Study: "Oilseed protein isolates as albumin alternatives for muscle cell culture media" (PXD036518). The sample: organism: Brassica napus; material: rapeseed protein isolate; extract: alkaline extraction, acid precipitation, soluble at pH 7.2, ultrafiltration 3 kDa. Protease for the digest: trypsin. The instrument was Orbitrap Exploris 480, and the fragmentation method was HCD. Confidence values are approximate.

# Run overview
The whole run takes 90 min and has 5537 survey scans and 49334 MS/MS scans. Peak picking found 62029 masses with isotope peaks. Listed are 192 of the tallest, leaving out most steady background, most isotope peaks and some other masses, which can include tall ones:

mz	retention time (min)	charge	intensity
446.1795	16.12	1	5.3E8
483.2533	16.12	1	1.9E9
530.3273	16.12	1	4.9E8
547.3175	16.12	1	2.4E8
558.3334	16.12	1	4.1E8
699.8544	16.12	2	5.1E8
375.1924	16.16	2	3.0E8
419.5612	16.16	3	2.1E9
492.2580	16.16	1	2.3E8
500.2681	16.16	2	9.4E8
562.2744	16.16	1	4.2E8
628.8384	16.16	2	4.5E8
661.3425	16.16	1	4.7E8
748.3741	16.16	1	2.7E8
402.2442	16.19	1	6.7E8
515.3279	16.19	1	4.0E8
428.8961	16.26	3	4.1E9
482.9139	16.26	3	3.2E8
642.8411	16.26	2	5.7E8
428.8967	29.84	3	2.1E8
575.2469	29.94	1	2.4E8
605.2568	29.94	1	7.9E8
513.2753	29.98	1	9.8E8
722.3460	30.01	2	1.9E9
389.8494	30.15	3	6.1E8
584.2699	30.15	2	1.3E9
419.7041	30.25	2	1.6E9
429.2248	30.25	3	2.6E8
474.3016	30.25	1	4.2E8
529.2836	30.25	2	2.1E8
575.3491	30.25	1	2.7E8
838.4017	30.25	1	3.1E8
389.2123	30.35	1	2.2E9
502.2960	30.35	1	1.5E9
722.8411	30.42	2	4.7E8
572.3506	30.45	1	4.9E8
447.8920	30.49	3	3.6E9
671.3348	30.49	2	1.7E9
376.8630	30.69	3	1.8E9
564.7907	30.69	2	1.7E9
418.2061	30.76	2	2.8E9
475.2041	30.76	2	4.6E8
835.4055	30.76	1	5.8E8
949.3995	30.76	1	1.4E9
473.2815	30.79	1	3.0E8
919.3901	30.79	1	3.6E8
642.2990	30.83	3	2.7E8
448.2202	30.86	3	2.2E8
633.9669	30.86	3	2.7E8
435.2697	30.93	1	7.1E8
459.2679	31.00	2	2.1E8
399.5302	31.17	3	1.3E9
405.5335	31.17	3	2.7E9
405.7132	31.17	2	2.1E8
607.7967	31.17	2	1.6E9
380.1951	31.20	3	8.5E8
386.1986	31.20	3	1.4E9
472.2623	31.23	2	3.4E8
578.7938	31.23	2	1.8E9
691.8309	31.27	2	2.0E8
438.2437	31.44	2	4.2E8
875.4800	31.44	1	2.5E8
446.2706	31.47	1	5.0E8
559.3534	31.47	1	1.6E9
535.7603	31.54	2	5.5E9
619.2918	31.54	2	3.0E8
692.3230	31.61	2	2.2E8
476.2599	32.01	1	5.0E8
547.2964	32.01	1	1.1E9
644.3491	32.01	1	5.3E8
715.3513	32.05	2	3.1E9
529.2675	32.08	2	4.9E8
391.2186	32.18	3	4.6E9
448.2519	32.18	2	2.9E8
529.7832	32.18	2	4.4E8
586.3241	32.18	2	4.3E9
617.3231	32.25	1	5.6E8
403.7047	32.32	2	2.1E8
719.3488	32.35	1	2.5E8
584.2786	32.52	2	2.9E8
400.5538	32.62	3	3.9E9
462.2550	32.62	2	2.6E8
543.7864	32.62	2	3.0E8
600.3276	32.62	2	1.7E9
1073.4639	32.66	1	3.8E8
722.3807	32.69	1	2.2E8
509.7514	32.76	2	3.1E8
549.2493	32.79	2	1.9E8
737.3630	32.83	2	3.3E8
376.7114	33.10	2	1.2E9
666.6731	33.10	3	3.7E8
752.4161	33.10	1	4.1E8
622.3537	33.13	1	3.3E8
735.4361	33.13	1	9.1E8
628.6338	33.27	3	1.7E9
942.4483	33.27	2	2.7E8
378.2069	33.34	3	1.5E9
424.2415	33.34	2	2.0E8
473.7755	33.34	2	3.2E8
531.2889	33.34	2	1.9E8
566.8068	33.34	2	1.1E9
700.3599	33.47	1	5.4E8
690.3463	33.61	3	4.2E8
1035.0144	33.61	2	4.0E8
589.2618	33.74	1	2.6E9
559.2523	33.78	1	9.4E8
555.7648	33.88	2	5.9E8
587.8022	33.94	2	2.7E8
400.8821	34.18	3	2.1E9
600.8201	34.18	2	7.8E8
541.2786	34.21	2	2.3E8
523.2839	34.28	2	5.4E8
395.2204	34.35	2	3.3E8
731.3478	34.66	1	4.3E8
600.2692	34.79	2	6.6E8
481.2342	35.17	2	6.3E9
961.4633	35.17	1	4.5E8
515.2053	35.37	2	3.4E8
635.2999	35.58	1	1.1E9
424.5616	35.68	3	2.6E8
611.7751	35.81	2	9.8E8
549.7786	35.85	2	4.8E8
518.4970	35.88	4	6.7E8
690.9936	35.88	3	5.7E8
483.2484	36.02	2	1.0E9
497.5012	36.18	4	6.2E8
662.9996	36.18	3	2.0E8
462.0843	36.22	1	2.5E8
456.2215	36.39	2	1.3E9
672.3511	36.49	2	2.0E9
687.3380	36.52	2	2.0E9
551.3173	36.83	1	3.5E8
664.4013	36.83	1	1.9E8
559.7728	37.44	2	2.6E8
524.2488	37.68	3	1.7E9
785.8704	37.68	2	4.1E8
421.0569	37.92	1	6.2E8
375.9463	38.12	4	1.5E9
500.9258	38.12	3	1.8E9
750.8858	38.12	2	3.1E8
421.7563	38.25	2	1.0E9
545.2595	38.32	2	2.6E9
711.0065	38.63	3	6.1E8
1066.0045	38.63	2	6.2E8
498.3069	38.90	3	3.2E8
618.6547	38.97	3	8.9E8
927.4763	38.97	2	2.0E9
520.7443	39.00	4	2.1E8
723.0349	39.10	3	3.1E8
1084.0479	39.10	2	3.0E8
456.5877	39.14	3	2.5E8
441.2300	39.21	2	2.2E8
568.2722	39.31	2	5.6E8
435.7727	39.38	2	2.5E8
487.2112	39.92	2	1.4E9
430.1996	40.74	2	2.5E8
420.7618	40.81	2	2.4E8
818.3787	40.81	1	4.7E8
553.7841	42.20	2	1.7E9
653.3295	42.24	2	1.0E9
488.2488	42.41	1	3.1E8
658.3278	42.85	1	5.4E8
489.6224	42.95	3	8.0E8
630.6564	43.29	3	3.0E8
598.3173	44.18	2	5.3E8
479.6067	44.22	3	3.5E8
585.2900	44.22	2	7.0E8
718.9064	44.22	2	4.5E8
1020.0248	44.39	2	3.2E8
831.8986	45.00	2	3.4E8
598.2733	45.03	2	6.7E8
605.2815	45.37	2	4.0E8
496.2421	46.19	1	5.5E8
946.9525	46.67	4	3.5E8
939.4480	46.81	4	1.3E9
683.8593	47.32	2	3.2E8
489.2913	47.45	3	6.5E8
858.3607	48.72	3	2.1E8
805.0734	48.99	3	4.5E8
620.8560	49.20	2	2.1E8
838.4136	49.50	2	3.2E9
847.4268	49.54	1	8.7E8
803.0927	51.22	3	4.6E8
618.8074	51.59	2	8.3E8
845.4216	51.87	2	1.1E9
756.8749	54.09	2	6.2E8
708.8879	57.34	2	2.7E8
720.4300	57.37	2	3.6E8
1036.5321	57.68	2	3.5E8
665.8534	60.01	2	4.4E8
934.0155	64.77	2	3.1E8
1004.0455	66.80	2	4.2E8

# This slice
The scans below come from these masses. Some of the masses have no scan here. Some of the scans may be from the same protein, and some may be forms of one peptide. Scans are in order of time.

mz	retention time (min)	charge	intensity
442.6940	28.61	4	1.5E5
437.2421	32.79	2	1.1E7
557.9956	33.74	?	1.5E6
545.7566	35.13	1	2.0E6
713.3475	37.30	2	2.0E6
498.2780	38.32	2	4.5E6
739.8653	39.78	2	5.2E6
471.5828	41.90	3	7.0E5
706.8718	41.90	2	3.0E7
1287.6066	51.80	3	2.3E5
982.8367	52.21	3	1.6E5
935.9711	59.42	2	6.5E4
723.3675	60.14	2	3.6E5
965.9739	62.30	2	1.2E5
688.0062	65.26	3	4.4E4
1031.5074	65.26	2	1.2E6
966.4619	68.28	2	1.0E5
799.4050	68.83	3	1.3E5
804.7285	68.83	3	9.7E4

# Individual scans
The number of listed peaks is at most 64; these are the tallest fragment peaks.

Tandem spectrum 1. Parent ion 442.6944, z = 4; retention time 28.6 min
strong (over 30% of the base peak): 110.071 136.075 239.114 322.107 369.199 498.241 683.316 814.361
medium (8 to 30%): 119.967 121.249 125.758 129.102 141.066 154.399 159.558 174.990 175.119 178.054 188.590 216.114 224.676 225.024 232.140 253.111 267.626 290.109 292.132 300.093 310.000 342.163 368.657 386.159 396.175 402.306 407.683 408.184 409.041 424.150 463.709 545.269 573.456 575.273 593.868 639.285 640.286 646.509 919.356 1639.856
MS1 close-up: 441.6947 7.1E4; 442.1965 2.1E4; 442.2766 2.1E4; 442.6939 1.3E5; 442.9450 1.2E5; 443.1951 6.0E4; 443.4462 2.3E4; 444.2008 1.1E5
Annotated peaks: 175.119 y1; 232.140 y2; 369.199 y3; 498.241 y4; 683.316 y6; 342.163 y6++; 814.361 y7; 407.683 y7++; 239.114 b2; 253.111 b4++; 396.175 b8++; 110.071 imm. H; 136.075 imm. Y
Potential peptides: {"THEHGTAGYMGQEHGR": 0.99}

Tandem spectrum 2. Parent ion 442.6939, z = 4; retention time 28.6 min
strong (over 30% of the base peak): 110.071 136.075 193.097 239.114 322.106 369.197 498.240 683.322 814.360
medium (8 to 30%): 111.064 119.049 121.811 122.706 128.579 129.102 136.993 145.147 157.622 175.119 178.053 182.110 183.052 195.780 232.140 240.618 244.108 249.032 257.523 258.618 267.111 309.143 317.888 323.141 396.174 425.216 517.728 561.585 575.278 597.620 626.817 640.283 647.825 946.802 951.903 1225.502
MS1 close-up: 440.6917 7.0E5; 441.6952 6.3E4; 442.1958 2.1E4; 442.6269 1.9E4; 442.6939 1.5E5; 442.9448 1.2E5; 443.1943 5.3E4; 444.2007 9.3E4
The same precursor as scan 1 and at about the same time. Recurring here: scan 1's b2, b8++, y1, y2, y3, y4, y6 and y7.
Annotated peaks: 175.119 y1; 232.140 y2; 369.197 y3; 498.240 y4; 683.322 y6; 814.360 y7; 517.728 y9++; 239.114 b2; 396.174 b8++; 240.618 y4-H2O++; 244.108 b4-H2O++; 323.141 b6-H2O++; 110.071 imm. H; 136.075 imm. Y
Potential peptides: {"THEHGTAGYMGQEHGR": 0.99}

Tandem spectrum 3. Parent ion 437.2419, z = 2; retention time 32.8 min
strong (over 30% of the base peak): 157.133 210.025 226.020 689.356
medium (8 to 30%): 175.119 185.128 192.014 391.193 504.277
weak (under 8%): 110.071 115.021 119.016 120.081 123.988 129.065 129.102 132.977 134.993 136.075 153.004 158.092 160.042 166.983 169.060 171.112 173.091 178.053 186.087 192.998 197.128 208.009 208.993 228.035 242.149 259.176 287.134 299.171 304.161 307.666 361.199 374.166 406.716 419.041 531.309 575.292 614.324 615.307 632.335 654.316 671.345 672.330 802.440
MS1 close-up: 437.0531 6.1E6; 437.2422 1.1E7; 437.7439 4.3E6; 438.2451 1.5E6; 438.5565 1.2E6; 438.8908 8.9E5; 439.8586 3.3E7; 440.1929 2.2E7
Annotated peaks: 175.119 y1; 304.161 y2; 391.193 y3; 504.277 y4; 632.335 y5; 689.356 y6; 802.440 y7; 185.128 b2; 242.149 b3; 158.092 y1-NH3; 287.134 y2-NH3; 374.166 y3-NH3; 614.324 y5-H2O; 615.307 y5-NH3; 307.666 y5-H2O++; 671.345 y6-H2O; 672.330 y6-NH3; 157.133 a2; 171.112 int(LG); 186.087 int(GQ); 299.171 int(LGQ)
Potential peptides: {"ALGQISER": 0.70, "ALGQLSER": 0.30}

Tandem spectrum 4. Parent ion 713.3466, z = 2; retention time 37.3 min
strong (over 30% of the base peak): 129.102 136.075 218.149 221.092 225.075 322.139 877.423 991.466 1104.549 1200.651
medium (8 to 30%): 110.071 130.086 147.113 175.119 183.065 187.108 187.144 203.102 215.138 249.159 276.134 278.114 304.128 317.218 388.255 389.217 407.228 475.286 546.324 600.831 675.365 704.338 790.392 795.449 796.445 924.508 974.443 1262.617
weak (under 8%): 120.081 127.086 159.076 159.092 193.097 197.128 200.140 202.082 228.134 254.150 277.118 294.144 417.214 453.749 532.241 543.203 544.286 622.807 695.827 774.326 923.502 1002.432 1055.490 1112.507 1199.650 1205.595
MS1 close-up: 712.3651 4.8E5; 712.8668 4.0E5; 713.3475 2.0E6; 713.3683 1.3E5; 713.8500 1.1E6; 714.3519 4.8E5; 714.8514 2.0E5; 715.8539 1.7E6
Annotated peaks: 147.113 y1; 218.149 y2; 317.218 y3; 388.255 y4; 475.286 y5; 546.324 y6; 675.365 y7; 790.392 y8; 877.423 y9; 991.466 y10; 1104.549 y11; 1205.595 y12; 1262.617 y13; 221.092 b2; 322.139 b3; 129.102 y1-H2O; 130.086 y1-NH3; 200.140 y2-H2O; 974.443 y10-NH3; 622.807 y13-H2O++; 304.128 b3-H2O; 417.214 b4-H2O; 532.241 b5-NH3; 193.097 a2; 294.144 a3; 704.338 prec-H2O++; 159.076 int(GT); 187.144 int(TL-CO); 197.128 int(TL-H2O); 202.082 int(NS); 215.138 int(TL); 228.134 int(LN); 136.075 imm. Y
Potential peptides: {"YGTLNSDEASAVAK": 0.99}

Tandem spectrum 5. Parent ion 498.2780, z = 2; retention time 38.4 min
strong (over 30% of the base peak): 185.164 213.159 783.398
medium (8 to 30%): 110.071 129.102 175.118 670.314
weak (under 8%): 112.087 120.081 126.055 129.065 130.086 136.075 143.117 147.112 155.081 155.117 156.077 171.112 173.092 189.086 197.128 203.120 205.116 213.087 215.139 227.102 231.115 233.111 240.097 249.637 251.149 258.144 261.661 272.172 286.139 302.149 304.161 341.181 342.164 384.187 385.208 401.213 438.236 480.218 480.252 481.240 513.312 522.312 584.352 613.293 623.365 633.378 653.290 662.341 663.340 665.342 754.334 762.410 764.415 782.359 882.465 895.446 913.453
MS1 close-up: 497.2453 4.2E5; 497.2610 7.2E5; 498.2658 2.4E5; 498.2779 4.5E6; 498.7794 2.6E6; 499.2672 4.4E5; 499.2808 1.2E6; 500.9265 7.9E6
Annotated peaks: 175.118 y1; 304.161 y2; 401.213 y3; 249.637 y4++; 613.293 y5; 670.314 y6; 783.398 y7; 882.465 y8; 213.159 b2; 384.187 y3-NH3; 480.252 y4-H2O; 481.240 y4-NH3; 653.290 y6-NH3; 185.164 a2; 143.117 int(IG-CO); 171.112 int(IG); 213.087 int(DP); 227.102 int(PE); 286.139 int(IGD); 385.208 int(VIGD); 112.087 imm. R-NH3
Potential peptides: {"IVIGDPPER": 0.99}

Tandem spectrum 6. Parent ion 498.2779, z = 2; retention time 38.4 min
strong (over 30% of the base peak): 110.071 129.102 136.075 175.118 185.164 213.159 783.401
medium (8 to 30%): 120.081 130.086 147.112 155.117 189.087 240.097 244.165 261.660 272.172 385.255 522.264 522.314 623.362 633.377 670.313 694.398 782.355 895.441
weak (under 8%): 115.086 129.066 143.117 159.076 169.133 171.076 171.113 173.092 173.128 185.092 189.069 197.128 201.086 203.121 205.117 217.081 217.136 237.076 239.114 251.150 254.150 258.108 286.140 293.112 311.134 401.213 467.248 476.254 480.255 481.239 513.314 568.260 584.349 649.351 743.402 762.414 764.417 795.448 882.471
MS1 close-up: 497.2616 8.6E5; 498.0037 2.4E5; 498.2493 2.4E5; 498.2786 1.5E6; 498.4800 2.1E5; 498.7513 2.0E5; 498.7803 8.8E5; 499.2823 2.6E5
Same precursor as scan 5 and at about the same time. Recurring here: that scan's b2, y1, y3, y6, y7 and y8.
Annotated peaks: 175.118 y1; 401.213 y3; 670.313 y6; 783.401 y7; 882.471 y8; 213.159 b2; 480.255 y4-H2O; 481.239 y4-NH3; 185.164 a2; 286.140 int(IGD)
Potential peptides: {"IVIGDPPER": 0.99}

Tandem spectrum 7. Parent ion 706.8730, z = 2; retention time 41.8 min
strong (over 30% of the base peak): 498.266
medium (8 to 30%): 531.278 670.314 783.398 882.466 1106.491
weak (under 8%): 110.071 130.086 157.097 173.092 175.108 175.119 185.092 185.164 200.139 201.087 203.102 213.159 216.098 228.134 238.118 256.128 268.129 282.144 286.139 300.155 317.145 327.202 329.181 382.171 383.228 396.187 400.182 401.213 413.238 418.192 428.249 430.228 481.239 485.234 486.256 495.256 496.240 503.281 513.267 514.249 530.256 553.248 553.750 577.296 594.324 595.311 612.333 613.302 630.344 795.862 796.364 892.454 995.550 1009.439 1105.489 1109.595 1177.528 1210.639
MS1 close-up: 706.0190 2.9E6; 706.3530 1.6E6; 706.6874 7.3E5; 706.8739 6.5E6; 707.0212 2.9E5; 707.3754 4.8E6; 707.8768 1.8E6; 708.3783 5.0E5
Compared with scan 5, the neutral mass is about 417.19 Da heavier. The peaks in common include scan 5's y1, y3, y6, y7 and y8. Shifted by that mass: scan 5's b2 to 630.344 (b6 here).
Annotated peaks: 175.119 y1; 401.213 y3; 498.266 y4; 670.314 y6; 783.398 y7; 882.466 y8; 995.550 y9; 1210.639 y11; 203.102 b2; 418.192 b4; 531.278 b5; 630.344 b6; 481.239 y4-NH3; 185.092 b2-H2O; 286.139 b3-H2O; 400.182 b4-H2O; 513.267 b5-H2O; 514.249 b5-NH3; 612.333 b6-H2O; 175.108 a2; 503.281 a5; 185.164 int(IV-CO); 200.139 int(NI-CO); 213.159 int(IV); 216.098 int(TN); 228.134 int(NI); 317.145 int(TTN); 327.202 int(NIV); 329.181 int(TNI); 428.249 int(TNIV); 430.228 int(TTNI)
Potential peptides: {"TTTNIVIGDPPER": 0.99}
Probably co-isolated: EAVILPSASAAPPHEDEPER, 3+, precursor 705.68. Ions: 201.087 b2; 300.155 b3; 413.238 b4; 530.256 y4; 1105.489 y9

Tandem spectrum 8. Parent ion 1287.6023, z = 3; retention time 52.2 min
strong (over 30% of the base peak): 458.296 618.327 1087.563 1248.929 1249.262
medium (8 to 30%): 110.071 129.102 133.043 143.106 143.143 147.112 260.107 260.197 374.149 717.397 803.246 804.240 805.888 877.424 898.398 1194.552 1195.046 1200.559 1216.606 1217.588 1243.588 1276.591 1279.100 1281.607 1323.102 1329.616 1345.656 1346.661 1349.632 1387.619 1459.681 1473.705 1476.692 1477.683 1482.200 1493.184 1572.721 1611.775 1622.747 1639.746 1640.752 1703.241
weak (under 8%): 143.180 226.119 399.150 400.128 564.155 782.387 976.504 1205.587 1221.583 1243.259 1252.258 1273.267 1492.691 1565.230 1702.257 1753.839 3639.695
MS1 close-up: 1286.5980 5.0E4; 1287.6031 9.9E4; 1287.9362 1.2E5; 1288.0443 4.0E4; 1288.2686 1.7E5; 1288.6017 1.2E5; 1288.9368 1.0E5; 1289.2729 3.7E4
Annotated peaks: none
Potential peptides: unassigned

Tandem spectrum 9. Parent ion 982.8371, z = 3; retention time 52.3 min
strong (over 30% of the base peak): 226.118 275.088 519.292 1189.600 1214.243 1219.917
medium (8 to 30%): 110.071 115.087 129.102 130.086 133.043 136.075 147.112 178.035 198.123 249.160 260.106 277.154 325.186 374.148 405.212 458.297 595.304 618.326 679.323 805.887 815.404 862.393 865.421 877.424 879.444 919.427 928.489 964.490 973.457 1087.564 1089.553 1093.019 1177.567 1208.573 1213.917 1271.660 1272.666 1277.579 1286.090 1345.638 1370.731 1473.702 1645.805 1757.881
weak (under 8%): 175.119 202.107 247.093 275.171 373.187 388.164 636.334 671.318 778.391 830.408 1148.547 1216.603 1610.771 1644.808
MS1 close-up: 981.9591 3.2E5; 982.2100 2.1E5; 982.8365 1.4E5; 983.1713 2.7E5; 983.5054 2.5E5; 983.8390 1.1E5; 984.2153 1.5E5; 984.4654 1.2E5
Annotated peaks: none
Potential peptides: unknown

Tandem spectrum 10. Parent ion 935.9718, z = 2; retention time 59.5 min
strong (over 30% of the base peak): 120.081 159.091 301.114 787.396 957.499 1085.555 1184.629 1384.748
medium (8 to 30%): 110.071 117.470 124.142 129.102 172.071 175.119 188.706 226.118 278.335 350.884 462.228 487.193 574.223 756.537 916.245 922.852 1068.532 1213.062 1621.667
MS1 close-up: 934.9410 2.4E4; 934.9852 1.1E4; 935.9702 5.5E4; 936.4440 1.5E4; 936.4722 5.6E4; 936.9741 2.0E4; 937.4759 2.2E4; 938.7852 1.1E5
Annotated peaks: 175.119 y1; 462.228 y4; 787.396 y7; 957.499 y9; 1085.555 y10; 1184.629 y11; 1384.748 y13; 172.071 b2; 301.114 b3; 487.193 b4; 574.223 b5; 1068.532 y10-NH3; 159.091 imm. W
Potential peptides: {"NGEWSIVQGLPIDEASR": 0.99}

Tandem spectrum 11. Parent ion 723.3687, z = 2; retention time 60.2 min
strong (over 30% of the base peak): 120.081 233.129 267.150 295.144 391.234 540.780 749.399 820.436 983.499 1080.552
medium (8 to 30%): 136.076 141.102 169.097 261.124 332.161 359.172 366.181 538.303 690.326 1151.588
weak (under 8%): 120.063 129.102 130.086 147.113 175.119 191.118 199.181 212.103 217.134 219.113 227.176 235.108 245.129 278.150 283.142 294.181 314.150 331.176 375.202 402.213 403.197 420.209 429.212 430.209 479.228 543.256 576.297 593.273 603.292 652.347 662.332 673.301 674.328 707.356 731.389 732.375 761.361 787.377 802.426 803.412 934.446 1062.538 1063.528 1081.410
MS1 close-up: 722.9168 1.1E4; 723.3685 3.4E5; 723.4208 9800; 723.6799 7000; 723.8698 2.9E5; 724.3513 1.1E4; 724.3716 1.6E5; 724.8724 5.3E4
Annotated peaks: 147.113 y1; 294.181 y2; 391.234 y3; 538.303 y4; 652.347 y5; 749.399 y6; 375.202 y6++; 820.436 y7; 983.499 y8; 1080.552 y9; 540.780 y9++; 1151.588 y10; 576.297 y10++; 295.144 b2; 366.181 b3; 129.102 y1-H2O; 130.086 y1-NH3; 732.375 y6-NH3; 803.412 y7-NH3; 1063.528 y9-NH3; 267.150 a2; 141.102 int(AP-CO); 169.097 int(AP); 191.118 int(FA-CO); 212.103 int(PN); 217.134 int(FP-CO); 219.113 int(FA); 233.129 int(PY-CO); 235.108 int(YA); 245.129 int(FP); 261.124 int(PY); 283.142 int(APN); 332.161 int(APY); 359.172 int(PNF); 403.197 int(APYA); 429.212 int(PYAP); 430.209 int(APNF); 479.228 int(FAPY); 543.256 int(PYAPN); 603.292 int(PNFPF); 690.326 int(PYAPNF); 120.081 imm. F; 136.076 imm. Y
Potential peptides: {"FFAPYAPNFPFK": 0.99}

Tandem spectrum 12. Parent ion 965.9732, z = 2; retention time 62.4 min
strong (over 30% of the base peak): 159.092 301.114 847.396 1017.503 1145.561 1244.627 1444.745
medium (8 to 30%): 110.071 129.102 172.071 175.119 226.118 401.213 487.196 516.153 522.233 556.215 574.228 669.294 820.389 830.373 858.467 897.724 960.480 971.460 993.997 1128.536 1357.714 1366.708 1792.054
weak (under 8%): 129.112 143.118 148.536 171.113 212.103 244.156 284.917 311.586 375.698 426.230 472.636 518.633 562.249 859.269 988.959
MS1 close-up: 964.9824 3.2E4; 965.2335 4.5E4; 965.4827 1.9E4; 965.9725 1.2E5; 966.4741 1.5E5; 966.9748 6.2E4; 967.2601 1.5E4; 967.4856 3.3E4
Annotated peaks: 175.119 y1; 522.233 y4; 847.396 y7; 960.480 y8; 1017.503 y9; 1145.561 y10; 1244.627 y11; 1357.714 y12; 1444.745 y13; 172.071 b2; 301.114 b3; 487.196 b4; 574.228 b5; 971.460 b9; 830.373 y7-NH3; 1128.536 y10-NH3; 556.215 b5-H2O; 669.294 b6-H2O; 143.118 int(GL-CO); 171.113 int(GL); 129.112 imm. R; 159.092 imm. W
Potential peptides: {"NGEWSIVQGLPIDEMSR": 0.99}

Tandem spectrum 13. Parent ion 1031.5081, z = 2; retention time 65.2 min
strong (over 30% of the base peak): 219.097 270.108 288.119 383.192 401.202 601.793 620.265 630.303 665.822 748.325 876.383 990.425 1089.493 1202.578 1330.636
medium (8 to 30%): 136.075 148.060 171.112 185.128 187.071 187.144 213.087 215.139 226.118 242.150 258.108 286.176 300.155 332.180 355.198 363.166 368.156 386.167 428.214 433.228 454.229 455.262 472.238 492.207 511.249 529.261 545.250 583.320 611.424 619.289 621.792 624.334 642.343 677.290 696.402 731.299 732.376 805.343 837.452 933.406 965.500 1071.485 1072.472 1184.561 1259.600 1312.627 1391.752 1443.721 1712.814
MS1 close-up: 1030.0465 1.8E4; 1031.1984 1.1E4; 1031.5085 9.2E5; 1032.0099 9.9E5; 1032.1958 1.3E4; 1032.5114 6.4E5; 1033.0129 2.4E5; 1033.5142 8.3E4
Annotated peaks: 148.060 y1; 219.097 y2; 332.180 y3; 433.228 y4; 619.289 y6; 732.376 y7; 363.166 b3; 492.207 b4; 620.265 b5; 677.290 b6; 748.325 b7; 805.343 b8; 876.383 b9; 933.406 b10; 990.425 b11; 1089.493 b12; 1202.578 b13; 1259.600 b14; 1330.636 b15; 1443.721 b16; 731.299 b7-NH3; 1071.485 b12-H2O; 1072.472 b12-NH3; 1184.561 b13-H2O; 1312.627 b15-H2O; 1712.814 b19-H2O; 171.112 int(LG); 185.128 int(AI); 187.071 int(GE); 187.144 int(TI-CO); 215.139 int(TI); 242.150 int(LGA); 258.108 int(QE); 270.108 int(GET-H2O); 286.176 int(TIA); 288.119 int(GET); 300.155 int(IGE); 368.156 int(QEQ-H2O); 386.167 int(QEQ); 401.202 int(IGET); 136.075 imm. Y
Potential peptides: {"YAQEQGAGAGGVLGAIGETIAE": 0.99}

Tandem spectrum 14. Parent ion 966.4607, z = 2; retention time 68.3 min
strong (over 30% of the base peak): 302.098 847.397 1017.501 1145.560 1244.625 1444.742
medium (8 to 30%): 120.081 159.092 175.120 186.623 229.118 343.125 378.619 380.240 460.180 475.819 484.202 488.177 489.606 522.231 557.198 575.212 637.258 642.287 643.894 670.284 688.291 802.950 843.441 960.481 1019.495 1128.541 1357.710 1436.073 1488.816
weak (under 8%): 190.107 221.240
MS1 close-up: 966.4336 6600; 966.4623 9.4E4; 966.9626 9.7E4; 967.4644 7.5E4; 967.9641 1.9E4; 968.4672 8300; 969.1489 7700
Against scan 12, this peptide measures about 0.97 Da heavier. Shared peaks include that scan's y4, y7, y8, y9, y10, y11, y12 and y13. Shifted by that mass: that scan's b3 to 302.098, b4 to 488.177, b5 to 575.212.
Annotated peaks: 175.120 y1; 522.231 y4; 637.258 y5; 847.397 y7; 960.481 y8; 1017.501 y9; 1145.560 y10; 1244.625 y11; 1357.710 y12; 1444.742 y13; 302.098 b3; 488.177 b4; 575.212 b5; 688.291 b6; 1128.541 y10-NH3; 557.198 b5-H2O; 670.284 b6-H2O; 460.180 a4; 229.118 int(ID); 159.092 imm. W
Potential peptides: {"N[Deamidated]GEWSIVQGLPIDEMSR": 0.98}

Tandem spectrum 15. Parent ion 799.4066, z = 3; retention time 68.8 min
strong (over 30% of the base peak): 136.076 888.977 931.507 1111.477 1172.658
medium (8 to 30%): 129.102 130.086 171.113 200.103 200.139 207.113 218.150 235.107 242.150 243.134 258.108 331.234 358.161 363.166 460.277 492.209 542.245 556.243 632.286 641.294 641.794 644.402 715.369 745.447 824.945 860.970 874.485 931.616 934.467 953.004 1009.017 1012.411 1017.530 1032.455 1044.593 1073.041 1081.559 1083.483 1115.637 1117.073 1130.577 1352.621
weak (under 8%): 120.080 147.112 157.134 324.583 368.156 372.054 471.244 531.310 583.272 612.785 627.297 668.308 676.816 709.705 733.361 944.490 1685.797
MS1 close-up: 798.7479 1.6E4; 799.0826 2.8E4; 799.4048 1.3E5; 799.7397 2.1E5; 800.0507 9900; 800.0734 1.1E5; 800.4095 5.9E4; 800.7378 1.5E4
Annotated peaks: none
Potential peptides: no peptide assigned

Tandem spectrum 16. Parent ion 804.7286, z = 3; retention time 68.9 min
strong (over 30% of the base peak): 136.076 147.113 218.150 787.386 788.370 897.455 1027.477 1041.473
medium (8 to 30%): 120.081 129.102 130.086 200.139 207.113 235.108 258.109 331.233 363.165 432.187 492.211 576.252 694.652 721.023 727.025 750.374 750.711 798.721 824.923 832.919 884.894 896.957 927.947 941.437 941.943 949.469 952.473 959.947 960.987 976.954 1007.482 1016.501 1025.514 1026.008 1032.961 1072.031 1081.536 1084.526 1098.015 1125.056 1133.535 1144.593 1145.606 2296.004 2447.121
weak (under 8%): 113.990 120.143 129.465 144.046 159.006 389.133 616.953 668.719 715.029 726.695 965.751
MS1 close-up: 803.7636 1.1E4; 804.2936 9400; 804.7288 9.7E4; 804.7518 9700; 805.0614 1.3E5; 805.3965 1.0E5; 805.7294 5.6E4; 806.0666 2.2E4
Annotated peaks: 147.113 y1; 218.150 y2; 331.233 y3; 896.957 y20++; 960.987 y21++; 1025.514 y22++; 726.695 y23+++; 1125.056 y24++; 750.374 y24+++; 235.108 b2; 363.165 b3; 492.211 b4; 129.102 y1-H2O; 130.086 y1-NH3; 200.139 y2-H2O; 952.473 y21-NH3++; 1016.501 y22-H2O++; 207.113 a2; 798.721 prec-H2O+++; 136.076 imm. Y; 727.025 y23+++ isotope; 750.711 y24+++ isotope; 897.455 y20++ isotope; 1026.008 y22++ isotope
Potential peptides: {"YAQEQGAGAGGVLGAIGETIAEIAK and a calcium ion in place of two protons (+37.947 Da), position not fixed by the fragments": 0.40}

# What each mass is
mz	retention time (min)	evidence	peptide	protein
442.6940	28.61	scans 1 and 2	THEHGTAGYMGQEHGR	hypothetical protein (A0A816K7S8)
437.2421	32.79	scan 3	ALGQISER (I or L uncertain)	malate dehydrogenase (A0ABQ8BL81)
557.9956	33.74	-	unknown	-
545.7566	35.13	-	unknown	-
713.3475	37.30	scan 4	YGTLNSDEASAVAK	BnaC08g04700D protein (A0A078I9J7)
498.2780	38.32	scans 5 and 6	IVIGDPPER	hypothetical protein (A0A816K7S8)
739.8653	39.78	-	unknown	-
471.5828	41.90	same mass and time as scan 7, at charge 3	TTTNIVIGDPPER	hypothetical protein (A0A816K7S8)
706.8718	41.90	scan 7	TTTNIVIGDPPER	hypothetical protein (A0A816K7S8)
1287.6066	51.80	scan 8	unknown	-
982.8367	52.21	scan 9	unknown	-
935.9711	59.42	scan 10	NGEWSIVQGLPIDEASR	a variant or close relative of malate dehydrogenase (A0ABQ8BL81)
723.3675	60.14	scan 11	FFAPYAPNFPFK	Sinigrinase (A0ABQ8A5Q6)
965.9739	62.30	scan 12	NGEWSIVQGLPIDEMSR	malate dehydrogenase (A0ABQ8BL81)
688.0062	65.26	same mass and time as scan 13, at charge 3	YAQEQGAGAGGVLGAIGETIAE	hypothetical protein (A0A816K7S8)
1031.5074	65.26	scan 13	YAQEQGAGAGGVLGAIGETIAE	hypothetical protein (A0A816K7S8)
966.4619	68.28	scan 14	N[Deamidated]GEWSIVQGLPIDEMSR	malate dehydrogenase (A0ABQ8BL81)
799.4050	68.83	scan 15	unknown	-
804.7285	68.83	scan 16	YAQEQGAGAGGVLGAIGETIAEIAK + a calcium ion in place of two protons (+37.947 Da) (site open) (only a guess)	hypothetical protein (A0A816K7S8), if the peptide is right

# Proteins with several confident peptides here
- Scans 1, 2, 5, 6, 7 and 13: 4 peptides of hypothetical protein (DARMORV10_C04P69790.1, A0A816K7S8). These scans cover residues 681-702 and 706-734 of its 735 residues. Scan 16 may belong here too.
- Scans 3, 10, 12 and 14: 3 peptides of malate dehydrogenase (HID58_037396, A0ABQ8BL81) or of its close relatives.